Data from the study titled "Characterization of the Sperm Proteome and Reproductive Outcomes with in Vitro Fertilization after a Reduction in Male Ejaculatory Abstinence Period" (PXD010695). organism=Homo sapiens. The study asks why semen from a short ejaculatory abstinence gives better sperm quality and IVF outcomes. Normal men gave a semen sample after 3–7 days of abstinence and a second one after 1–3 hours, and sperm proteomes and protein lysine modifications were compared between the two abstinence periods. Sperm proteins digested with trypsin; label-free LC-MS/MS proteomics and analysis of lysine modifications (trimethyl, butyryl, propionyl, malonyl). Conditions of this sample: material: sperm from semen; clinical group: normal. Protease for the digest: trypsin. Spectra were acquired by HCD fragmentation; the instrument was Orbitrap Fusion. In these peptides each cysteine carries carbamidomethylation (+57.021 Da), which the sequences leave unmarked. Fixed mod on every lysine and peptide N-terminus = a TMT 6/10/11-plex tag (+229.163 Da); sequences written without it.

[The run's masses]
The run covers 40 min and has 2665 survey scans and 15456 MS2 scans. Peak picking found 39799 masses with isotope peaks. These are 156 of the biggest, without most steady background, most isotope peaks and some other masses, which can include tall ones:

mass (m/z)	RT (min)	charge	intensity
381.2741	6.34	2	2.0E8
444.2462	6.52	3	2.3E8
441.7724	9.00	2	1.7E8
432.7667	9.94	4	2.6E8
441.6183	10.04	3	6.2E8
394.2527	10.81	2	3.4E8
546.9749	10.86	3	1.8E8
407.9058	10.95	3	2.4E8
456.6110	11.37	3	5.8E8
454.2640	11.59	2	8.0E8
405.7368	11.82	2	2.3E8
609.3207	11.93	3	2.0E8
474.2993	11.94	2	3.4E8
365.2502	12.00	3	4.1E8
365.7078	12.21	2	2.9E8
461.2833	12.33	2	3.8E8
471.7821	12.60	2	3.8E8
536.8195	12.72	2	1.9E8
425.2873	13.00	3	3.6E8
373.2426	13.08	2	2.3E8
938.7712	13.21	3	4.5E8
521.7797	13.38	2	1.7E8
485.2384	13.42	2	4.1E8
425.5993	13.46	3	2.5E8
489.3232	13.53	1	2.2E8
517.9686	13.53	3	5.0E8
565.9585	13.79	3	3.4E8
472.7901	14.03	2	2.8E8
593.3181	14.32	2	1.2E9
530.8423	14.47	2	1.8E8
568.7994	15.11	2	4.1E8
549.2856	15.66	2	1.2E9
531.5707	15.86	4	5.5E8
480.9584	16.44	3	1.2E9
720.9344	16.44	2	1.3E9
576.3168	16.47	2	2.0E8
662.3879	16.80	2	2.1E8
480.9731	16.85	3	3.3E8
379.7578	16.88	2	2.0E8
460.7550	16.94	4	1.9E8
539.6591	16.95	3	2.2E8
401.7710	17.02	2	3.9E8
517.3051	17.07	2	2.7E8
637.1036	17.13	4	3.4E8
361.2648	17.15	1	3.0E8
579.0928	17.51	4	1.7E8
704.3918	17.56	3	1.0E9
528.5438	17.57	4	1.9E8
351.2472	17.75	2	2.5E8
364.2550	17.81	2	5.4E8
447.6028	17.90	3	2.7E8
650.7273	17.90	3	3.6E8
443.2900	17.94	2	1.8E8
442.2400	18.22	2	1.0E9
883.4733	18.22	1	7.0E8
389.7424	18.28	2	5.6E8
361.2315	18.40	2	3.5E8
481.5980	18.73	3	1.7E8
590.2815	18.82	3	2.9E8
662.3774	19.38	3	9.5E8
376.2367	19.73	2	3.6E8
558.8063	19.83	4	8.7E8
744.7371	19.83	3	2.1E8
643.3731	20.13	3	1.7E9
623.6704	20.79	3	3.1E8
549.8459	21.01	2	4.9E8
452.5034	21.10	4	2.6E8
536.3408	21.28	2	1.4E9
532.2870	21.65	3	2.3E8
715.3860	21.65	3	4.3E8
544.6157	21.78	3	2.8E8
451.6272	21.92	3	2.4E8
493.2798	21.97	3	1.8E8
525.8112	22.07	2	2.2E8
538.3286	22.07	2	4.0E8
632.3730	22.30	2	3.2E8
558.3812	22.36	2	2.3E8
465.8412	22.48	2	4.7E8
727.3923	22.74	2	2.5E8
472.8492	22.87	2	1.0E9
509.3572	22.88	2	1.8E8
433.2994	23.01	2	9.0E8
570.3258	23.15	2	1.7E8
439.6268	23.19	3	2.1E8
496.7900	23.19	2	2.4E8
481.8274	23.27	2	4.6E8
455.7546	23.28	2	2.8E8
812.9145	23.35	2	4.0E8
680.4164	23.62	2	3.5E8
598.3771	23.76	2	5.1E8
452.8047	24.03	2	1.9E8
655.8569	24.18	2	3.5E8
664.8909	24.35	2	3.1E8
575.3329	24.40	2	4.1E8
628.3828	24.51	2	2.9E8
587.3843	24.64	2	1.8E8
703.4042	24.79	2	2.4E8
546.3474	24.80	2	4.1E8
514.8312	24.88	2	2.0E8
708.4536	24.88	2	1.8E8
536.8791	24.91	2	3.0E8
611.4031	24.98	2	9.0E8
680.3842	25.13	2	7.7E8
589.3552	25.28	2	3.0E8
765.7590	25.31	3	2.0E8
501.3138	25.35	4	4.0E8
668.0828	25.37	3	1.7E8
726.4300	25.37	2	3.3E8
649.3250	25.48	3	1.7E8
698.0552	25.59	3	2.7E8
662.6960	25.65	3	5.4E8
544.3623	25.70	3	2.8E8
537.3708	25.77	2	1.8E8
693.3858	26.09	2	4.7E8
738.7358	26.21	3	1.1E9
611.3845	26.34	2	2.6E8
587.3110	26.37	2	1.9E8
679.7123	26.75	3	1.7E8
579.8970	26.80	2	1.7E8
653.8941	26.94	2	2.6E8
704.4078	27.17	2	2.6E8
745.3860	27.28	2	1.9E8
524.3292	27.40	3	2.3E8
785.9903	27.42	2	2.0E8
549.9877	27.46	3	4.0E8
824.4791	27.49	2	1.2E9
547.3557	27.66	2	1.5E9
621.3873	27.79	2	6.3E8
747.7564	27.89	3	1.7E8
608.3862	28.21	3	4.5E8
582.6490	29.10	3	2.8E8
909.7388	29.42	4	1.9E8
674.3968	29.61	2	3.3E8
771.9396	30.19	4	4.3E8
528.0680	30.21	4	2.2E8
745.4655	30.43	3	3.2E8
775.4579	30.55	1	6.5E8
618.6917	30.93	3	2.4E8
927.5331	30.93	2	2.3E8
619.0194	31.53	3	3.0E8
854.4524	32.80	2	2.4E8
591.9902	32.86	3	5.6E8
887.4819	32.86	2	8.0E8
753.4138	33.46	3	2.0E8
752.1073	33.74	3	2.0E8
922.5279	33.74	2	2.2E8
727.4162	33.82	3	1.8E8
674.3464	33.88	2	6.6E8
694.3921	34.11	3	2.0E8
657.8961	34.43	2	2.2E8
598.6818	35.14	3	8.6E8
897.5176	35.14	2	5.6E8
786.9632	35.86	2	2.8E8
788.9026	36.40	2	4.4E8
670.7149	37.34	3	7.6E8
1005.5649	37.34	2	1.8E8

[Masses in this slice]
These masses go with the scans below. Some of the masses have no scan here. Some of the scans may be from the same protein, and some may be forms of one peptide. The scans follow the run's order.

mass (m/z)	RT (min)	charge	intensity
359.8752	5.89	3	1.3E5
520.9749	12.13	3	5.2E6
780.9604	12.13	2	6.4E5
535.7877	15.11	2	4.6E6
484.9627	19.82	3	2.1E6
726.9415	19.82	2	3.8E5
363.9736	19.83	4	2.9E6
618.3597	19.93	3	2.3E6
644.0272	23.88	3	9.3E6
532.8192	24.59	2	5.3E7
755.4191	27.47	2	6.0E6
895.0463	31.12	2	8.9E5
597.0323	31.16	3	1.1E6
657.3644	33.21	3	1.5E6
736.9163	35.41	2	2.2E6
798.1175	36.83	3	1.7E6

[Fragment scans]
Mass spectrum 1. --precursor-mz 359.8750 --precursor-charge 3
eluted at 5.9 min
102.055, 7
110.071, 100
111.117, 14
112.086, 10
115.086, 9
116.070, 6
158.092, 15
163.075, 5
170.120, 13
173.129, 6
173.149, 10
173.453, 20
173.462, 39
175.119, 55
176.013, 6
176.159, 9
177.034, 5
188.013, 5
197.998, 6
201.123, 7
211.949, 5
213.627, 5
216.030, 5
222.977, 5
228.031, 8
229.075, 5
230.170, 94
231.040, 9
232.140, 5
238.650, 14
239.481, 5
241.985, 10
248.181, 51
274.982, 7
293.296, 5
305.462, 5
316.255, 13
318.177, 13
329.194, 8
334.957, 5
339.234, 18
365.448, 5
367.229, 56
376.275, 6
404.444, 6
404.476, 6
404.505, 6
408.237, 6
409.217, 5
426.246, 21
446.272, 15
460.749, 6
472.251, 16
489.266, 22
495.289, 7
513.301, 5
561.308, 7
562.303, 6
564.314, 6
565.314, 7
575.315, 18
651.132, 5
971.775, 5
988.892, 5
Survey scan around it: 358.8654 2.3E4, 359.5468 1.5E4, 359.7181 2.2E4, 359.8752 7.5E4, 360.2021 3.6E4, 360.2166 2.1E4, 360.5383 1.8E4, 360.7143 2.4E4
Interpretation: HERPPGR
Estimated probability: 80%
Fragment annotation: imm. E = 102.055, imm. H = 110.071, imm. R-NH3 = 112.086, y1-NH3 = 158.092, y1 = 175.119, y4^2 = 213.627, tag ion = 230.170, y2 = 232.140, b3-NH3^2 = 318.177, y3 = 329.194, a1 = 339.234, b1 = 367.229, y4-H2O = 408.237, y4-NH3 = 409.217, y4 = 426.246

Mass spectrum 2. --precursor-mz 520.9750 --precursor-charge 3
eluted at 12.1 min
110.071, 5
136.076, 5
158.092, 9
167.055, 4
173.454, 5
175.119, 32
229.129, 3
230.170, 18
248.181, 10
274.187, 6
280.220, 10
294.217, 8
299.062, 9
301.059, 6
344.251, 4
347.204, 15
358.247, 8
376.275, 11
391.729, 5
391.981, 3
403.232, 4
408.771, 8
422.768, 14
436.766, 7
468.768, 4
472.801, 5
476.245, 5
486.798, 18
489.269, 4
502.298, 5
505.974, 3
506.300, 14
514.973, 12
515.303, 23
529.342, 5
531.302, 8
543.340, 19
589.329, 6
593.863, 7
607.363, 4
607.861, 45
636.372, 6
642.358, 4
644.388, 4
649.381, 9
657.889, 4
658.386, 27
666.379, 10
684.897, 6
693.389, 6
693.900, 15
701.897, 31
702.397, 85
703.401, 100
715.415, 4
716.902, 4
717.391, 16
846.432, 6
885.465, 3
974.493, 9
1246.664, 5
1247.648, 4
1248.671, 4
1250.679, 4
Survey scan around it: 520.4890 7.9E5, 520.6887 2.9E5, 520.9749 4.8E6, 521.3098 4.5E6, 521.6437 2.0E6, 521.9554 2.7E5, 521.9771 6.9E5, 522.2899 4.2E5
Interpretation: KQEQLETAR
Estimated probability: 99%
Fragment annotation: y1-NH3 = 158.092, y1 = 175.119, y2-NH3 = 229.129, tag ion = 230.170, b1^2 = 294.217, y3 = 347.204, b2^2 = 358.247, b3^2 = 422.768, y4 = 476.245, b4^2 = 486.798, parent-H2O^3 = 514.973, parent-NH3^3 = 515.303, b5^2 = 543.340, y5 = 589.329, b6^2 = 607.861, b7-H2O^2 = 649.381, b7^2 = 658.386, b8-H2O^2 = 684.897, b8^2 = 693.900, y6 = 717.391, y7 = 846.432, y8 = 974.493

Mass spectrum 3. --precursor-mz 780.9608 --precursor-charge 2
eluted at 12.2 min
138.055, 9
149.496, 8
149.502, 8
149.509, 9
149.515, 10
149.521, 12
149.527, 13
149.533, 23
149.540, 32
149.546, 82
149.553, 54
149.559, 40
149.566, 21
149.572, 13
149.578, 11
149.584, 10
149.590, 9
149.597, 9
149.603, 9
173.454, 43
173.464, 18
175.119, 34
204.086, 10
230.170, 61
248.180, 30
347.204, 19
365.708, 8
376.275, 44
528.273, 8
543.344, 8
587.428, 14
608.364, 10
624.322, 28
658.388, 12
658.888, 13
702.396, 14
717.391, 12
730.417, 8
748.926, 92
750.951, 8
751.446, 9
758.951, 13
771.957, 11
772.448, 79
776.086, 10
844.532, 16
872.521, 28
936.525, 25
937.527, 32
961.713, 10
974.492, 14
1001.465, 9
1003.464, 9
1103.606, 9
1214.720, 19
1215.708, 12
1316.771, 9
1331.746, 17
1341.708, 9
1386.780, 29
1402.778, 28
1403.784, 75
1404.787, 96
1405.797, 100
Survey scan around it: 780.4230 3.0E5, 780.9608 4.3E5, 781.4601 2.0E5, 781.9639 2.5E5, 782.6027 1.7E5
The same neutral mass as scan 2, in a different charge state and at about the same time. The peaks in common include that scan's b5^2, b7^2, y1, y3, y6 and y8.
Interpretation: KQEQLETAR
Estimated probability: 98%
Fragment annotation: y1 = 175.119, tag ion = 230.170, y3 = 347.204, b5^2 = 543.344, b1 = 587.428, b7^2 = 658.388, b7^2 isotope = 658.888, y6 = 717.391, parent-H2O^2 = 771.957, parent-NH3^2 = 772.448, b3 = 844.532, y8 = 974.492, b6 = 1214.720

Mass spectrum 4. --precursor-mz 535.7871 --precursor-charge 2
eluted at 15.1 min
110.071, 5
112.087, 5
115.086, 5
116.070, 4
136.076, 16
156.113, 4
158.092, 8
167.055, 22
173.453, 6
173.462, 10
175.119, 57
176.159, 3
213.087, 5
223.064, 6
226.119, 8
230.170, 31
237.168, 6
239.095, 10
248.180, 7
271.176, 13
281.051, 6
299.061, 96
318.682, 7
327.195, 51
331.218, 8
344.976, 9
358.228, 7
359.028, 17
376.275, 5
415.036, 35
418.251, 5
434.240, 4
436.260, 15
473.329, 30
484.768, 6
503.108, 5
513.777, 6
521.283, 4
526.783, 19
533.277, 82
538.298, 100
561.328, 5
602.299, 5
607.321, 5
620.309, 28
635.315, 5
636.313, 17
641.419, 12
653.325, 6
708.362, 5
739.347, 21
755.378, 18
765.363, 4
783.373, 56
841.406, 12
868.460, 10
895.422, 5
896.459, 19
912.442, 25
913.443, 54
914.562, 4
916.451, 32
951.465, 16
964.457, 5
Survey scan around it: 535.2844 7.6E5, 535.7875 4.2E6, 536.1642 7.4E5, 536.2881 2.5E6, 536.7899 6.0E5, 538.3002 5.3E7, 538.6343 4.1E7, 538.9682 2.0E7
Interpretation: TSN(deam)SYLR
Estimated probability: 99%
Fragment annotation: imm. R-NH3 = 112.087, imm. Y = 136.076, y1-NH3 = 158.092, y1 = 175.119, tag ion = 230.170, y2-NH3 = 271.176, b1 = 331.218, b2 = 418.251, y3-NH3 = 434.240, parent-H2O^2 = 526.783, b3 = 533.277, y4 = 538.298, b4-H2O = 602.299, b4 = 620.309, y5-H2O = 635.315, y5 = 653.325, a5 = 755.378, b5-H2O = 765.363, b5 = 783.373, a6 = 868.460, b6 = 896.459

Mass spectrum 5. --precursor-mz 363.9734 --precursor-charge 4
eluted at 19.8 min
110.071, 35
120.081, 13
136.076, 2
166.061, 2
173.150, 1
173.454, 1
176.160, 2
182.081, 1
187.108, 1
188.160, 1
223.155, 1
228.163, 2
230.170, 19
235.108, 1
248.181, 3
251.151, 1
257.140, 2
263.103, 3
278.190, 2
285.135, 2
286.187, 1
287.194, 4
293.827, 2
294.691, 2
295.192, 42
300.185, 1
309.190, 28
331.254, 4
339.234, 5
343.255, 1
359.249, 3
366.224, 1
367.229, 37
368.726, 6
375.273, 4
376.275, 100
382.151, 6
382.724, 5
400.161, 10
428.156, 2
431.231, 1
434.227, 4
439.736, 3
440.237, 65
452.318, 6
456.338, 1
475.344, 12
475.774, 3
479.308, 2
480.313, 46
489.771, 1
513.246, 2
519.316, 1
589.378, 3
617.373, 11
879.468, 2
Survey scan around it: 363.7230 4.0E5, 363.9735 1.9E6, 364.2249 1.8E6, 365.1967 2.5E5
Interpretation: HIHFDVVK
Estimated probability: 99%
Fragment annotation: imm. H = 110.071, imm. F = 120.081, int. IH-CO = 223.155, tag ion = 230.170, int. FD-CO = 235.108, int. IH = 251.151, int. HF-CO = 257.140, int. FD = 263.103, int. HF = 285.135, b5^3 = 293.827, b3-H2O^2 = 300.185, b3^2 = 309.190, a1 = 339.234, y1-NH3 = 359.249, b1 = 367.229, y1 = 376.275, b4^2 = 382.724, int. HFD = 400.161, b5-H2O^2 = 431.231, b5^2 = 440.237, a2 = 452.318, y2 = 475.344, b2 = 480.313, b6^2 = 489.771, int. IHFD = 513.246, a3 = 589.378, b3 = 617.373, b5 = 879.468

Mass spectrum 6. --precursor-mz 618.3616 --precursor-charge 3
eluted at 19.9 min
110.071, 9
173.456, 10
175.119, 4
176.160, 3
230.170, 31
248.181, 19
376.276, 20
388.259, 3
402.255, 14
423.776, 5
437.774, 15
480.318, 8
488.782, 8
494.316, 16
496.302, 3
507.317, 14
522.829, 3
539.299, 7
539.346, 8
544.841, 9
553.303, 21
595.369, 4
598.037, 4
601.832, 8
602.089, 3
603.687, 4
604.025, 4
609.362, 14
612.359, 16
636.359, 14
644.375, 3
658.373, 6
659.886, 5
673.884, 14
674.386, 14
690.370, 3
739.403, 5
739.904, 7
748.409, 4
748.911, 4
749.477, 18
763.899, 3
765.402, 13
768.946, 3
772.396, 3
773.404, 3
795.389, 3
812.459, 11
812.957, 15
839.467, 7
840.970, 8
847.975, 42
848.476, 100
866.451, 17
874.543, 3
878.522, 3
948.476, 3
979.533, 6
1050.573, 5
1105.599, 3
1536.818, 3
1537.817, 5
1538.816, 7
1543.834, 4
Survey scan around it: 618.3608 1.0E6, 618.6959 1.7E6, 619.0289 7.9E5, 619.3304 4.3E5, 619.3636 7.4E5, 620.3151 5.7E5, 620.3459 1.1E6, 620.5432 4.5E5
Interpretation: SKEALTEEMK
Estimated probability: 99%
Fragment annotation: tag ion = 230.170, y1 = 376.276, b3^2 = 402.255, b4^2 = 437.774, b5^2 = 494.316, y2 = 507.317, b6^2 = 544.841, b7^2 = 609.362, parent-H2O^3 = 612.359, y3 = 636.359, b8^2 = 673.884, b8^2 isotope = 674.386, b9^2 = 739.403, b9^2 isotope = 739.904, y4 = 765.402, y9^2 = 768.946, y5 = 866.451, b4 = 874.543, y6 = 979.533, y7 = 1050.573

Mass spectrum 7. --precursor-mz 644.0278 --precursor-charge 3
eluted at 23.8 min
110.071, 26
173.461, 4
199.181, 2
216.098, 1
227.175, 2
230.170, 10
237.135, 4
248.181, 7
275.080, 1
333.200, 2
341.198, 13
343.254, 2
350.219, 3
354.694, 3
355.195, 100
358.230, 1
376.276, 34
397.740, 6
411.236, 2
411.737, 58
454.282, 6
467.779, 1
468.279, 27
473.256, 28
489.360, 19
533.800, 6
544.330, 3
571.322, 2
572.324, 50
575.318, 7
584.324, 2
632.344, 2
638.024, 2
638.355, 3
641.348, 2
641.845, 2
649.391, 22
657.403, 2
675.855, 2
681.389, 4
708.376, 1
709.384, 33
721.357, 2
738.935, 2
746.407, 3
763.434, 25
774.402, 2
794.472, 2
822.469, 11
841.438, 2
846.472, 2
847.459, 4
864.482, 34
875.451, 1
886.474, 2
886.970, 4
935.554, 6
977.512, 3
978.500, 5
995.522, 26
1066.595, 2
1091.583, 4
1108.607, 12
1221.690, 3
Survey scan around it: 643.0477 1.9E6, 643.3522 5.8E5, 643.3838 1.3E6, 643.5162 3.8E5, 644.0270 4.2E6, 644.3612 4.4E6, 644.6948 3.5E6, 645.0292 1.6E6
Interpretation: QDVHLLMTNCIK
Estimated probability: 99%
Fragment annotation: imm. H = 110.071, int. LL-CO = 199.181, int. TN = 216.098, int. LL = 227.175, tag ion = 230.170, int. VH = 237.135, int. NC = 275.080, int. VHL = 350.219, b4^2 = 355.195, b1 = 358.230, y1 = 376.276, b5^2 = 411.737, b6^2 = 468.279, b2 = 473.256, y2 = 489.360, b7^2 = 533.800, a3 = 544.330, b3 = 572.324, b8-H2O^2 = 575.318, b8^2 = 584.324, b9-H2O^2 = 632.344, parent-H2O^3 = 638.024, parent-NH3^3 = 638.355, b9^2 = 641.348, b9^2 isotope = 641.845, y3 = 649.391, a4 = 681.389, b4 = 709.384, b10^2 = 721.357, y4-NH3 = 746.407, y4 = 763.434, a5 = 794.472, b5 = 822.469, y5-H2O = 846.472, y5-NH3 = 847.459, y5 = 864.482, b6 = 935.554, y6-H2O = 977.512, y6-NH3 = 978.500, y6 = 995.522, b7 = 1066.595, y7-NH3 = 1091.583, y7 = 1108.607, y8 = 1221.690

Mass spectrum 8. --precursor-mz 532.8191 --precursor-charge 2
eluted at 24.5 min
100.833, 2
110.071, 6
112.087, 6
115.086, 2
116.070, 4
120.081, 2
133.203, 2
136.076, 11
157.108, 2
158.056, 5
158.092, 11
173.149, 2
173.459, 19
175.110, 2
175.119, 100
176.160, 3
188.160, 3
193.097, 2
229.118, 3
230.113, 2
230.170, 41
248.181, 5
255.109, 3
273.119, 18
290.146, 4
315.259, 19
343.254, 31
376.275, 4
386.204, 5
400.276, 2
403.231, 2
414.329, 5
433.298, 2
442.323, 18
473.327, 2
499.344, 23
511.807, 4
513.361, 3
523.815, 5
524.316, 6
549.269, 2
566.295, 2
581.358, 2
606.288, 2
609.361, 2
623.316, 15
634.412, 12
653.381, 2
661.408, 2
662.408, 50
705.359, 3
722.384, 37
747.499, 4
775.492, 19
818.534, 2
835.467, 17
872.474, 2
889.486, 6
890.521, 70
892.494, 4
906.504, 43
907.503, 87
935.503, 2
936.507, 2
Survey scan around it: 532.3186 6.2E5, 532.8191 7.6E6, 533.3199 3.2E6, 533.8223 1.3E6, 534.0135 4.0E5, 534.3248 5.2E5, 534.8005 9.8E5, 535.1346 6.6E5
Interpretation: LVGYLDR
Estimated probability: 99%
Fragment annotation: imm. R-NH3 = 112.087, imm. Y = 136.076, y1-H2O = 157.108, y1-NH3 = 158.092, y1 = 175.119, int. LD = 229.118, tag ion = 230.170, y2-NH3 = 273.119, y2 = 290.146, a1 = 315.259, b1 = 343.254, y3-NH3 = 386.204, y3 = 403.231, a2 = 414.329, b2 = 442.323, b3 = 499.344, parent-H2O^2 = 523.815, parent-H2O^2 isotope = 524.316, y4-NH3 = 549.269, y4 = 566.295, y5-NH3 = 606.288, y5 = 623.316, a4 = 634.412, b4 = 662.408, y6-NH3 = 705.359, y6 = 722.384, a5 = 747.499, b5 = 775.492, b6 = 890.521

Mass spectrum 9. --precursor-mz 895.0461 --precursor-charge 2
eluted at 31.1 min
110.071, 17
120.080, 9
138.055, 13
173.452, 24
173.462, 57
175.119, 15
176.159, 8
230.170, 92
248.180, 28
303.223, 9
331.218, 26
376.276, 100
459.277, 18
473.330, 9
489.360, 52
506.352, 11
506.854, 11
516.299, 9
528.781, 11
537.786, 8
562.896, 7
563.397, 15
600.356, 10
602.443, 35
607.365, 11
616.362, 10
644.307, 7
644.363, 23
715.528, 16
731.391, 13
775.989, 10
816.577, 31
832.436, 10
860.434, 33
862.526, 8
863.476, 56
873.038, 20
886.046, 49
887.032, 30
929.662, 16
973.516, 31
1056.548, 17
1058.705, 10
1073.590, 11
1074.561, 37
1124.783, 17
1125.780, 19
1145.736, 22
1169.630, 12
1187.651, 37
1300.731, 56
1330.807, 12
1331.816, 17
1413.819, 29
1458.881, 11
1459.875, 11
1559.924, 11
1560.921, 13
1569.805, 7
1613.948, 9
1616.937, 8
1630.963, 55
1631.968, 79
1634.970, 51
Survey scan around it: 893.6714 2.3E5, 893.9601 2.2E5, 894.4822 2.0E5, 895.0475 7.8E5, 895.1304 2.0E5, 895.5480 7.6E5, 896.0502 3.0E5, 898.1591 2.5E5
Interpretation: TQGQSELTLLLK
Estimated probability: 99%
Fragment annotation: tag ion = 230.170, a1 = 303.223, b1 = 331.218, y1 = 376.276, b2 = 459.277, y2 = 489.360, b3 = 516.299, y3 = 602.443, a4 = 616.362, b4 = 644.363, y4 = 715.528, b5 = 731.391, y5 = 816.577, a6 = 832.436, b6 = 860.434, parent-H2O^2 = 886.046, y6 = 929.662, b7 = 973.516, b8-H2O = 1056.548, y7 = 1058.705, b8 = 1074.561, y8 = 1145.736, b9-H2O = 1169.630, b9 = 1187.651, b10 = 1300.731, y10 = 1330.807, y10 isotope = 1331.816, b11 = 1413.819, y11 = 1458.881, y11 isotope = 1459.875

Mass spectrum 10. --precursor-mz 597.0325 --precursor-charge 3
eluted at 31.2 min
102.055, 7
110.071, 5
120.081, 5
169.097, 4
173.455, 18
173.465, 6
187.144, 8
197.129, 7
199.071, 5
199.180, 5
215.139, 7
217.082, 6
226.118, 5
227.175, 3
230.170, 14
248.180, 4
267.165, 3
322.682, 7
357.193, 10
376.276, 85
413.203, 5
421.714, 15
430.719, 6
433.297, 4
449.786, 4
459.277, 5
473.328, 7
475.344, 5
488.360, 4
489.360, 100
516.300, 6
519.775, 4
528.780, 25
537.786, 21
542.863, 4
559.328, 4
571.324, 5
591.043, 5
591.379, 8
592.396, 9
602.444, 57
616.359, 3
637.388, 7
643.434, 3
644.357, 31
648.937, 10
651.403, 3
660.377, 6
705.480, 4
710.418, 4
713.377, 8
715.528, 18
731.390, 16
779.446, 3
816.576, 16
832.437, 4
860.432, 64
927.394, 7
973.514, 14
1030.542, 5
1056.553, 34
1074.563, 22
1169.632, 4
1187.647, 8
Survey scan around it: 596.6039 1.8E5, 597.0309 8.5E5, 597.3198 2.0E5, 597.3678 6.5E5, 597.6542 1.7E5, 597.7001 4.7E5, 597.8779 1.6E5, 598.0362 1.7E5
The same neutral mass as scan 9, in a different charge state and at about the same time. Shared peaks include scan 9's b7, b8, b9, y1, y2, y3, y4 and y5.
Interpretation: TQGQSELTLLLK
Estimated probability: 99%
Fragment annotation: imm. E = 102.055, int. LT-CO = 187.144, int. LT-H2O = 197.129, int. SE-H2O = 199.071, int. LL-CO = 199.180, int. LT = 215.139, int. SE = 217.082, int. LL = 227.175, tag ion = 230.170, y1 = 376.276, b2 = 459.277, y2 = 489.360, b3 = 516.300, y3 = 602.444, a4 = 616.359, b4 = 644.357, b5-H2O = 713.377, y4 = 715.528, b5 = 731.390, y5 = 816.576, a6 = 832.437, b6 = 860.432, b7 = 973.514, b8-H2O = 1056.553, b8 = 1074.563, b9-H2O = 1169.632, b9 = 1187.647

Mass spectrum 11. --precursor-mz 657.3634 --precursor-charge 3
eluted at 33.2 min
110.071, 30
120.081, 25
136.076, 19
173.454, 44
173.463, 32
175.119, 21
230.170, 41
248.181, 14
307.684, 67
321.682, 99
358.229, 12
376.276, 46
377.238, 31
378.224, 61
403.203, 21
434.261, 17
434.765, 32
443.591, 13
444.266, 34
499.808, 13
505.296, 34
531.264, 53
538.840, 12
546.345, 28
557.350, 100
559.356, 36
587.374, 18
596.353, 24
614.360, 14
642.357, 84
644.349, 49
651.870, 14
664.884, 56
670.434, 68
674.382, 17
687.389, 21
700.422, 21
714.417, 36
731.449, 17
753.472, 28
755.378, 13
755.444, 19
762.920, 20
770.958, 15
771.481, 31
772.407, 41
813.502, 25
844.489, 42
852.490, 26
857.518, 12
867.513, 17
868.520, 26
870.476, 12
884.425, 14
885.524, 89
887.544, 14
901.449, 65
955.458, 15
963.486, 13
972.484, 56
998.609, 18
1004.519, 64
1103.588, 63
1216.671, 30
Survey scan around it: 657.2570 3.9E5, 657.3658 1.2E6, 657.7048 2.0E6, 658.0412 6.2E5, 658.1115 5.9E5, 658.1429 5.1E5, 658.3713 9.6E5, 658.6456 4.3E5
Interpretation: DVILTNLAEQLQNNR
Estimated probability: 90%
Fragment annotation: y1 = 175.119, tag ion = 230.170, y3 = 403.203, b2 = 444.266, y4 = 531.264, b3 = 557.350, y5 = 644.349, b4 = 670.434, b5-H2O = 753.472, y6-NH3 = 755.378, b5 = 771.481, y6 = 772.407, b6-H2O = 867.513, y7-NH3 = 884.425, b6 = 885.524, y7 = 901.449, y8-NH3 = 955.458, y8 = 972.484, b7 = 998.609

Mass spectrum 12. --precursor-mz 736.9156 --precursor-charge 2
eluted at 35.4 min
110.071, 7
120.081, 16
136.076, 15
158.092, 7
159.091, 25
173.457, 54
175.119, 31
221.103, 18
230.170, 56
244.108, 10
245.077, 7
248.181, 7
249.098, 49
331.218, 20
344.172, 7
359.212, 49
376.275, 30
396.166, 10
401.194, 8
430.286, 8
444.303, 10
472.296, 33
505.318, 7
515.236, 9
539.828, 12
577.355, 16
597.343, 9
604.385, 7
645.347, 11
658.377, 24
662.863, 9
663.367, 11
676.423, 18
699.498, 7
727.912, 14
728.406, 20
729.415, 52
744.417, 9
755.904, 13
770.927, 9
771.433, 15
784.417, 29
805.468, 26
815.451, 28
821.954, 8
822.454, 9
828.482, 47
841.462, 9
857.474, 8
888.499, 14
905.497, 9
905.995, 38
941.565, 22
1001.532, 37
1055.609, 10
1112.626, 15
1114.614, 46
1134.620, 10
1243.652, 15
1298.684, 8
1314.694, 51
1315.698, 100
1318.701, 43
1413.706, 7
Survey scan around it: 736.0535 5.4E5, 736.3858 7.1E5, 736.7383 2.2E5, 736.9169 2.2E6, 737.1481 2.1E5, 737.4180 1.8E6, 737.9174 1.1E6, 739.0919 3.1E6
Interpretation: ELWAVLNGWR
Estimated probability: 99%
Fragment annotation: y1-NH3 = 158.092, imm. W = 159.091, y1 = 175.119, tag ion = 230.170, int. GW = 244.108, a1 = 331.218, y2-NH3 = 344.172, b1 = 359.212, y3-NH3 = 401.194, a2 = 444.303, b2 = 472.296, y4-NH3 = 515.236, y5 = 645.347, b3 = 658.377, parent-H2O^2 = 727.912, parent-NH3^2 = 728.406, b4 = 729.415, y6 = 744.417, y7 = 815.451, b5 = 828.482, b6 = 941.565, y8 = 1001.532, b7 = 1055.609, b8 = 1112.626, y9 = 1114.614

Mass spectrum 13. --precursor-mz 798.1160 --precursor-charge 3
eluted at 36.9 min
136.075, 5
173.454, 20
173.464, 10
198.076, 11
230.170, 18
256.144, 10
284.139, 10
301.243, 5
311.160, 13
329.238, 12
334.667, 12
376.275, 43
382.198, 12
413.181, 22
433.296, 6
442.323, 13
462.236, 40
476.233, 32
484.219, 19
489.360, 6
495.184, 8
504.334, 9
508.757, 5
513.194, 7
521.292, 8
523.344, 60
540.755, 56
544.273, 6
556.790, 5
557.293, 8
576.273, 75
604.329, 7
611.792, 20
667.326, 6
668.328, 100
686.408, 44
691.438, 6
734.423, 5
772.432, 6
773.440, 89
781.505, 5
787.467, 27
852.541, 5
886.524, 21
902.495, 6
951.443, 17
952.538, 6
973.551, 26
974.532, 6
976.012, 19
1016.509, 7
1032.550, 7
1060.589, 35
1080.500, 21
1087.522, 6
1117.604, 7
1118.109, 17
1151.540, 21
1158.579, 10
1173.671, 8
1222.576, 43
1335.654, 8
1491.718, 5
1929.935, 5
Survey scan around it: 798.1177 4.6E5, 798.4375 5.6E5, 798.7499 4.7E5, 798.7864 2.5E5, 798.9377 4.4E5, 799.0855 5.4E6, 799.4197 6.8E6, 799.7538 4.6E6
Interpretation: unidentified
Part of the spectrum fits: QYM(ox)PWEAALSSLSYFK, 3+, precursor 799.09. Ions: y1 = 376.275, b2 = 521.292, y2 = 523.344, b3 = 668.328, y3 = 686.408, y4 = 773.440, y5 = 886.524, y6 = 973.551, y7 = 1060.589, b6 = 1080.500, b7 = 1151.540, y8 = 1173.671, b8 = 1222.576, b9 = 1335.654

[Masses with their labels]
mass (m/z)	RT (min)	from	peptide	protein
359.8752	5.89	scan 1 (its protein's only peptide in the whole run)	HERPPGR (uncertain)	TP53BP2, if the peptide is right (rests on one peptide)
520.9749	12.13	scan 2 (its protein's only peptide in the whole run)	KQEQLETAR	GPD2 (rests on one peptide)
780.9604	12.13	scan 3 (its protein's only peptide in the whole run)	KQEQLETAR	GPD2 (rests on one peptide)
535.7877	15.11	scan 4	TSN(deam)SYLR	AP1G1
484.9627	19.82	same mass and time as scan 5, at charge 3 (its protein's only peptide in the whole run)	HIHFDVVK	PELO (rests on one peptide)
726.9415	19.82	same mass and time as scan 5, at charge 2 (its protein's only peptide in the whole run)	HIHFDVVK	PELO (rests on one peptide)
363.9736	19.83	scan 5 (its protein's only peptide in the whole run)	HIHFDVVK	PELO (rests on one peptide)
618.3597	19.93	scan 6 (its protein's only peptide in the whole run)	SKEALTEEMK	PPP1R21 (rests on one peptide)
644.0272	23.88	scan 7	QDVHLLMTNCIK	AP1G1
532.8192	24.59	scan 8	LVGYLDR	PSAP
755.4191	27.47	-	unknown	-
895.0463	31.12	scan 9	TQGQSELTLLLK	BZW1
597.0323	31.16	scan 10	TQGQSELTLLLK	BZW1
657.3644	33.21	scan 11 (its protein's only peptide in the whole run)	DVILTNLAEQLQNNR	HECTD4 (rests on one peptide)
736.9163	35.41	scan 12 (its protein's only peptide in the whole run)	ELWAVLNGWR	SRI (rests on one peptide)
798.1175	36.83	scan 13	unknown	-

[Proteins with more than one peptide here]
- Scans 4 and 7: 2 peptides of AP-1 complex subunit gamma-1 (AP1G1, O43747). These scans cover residues 97-108 and 148-154 of its 822 residues.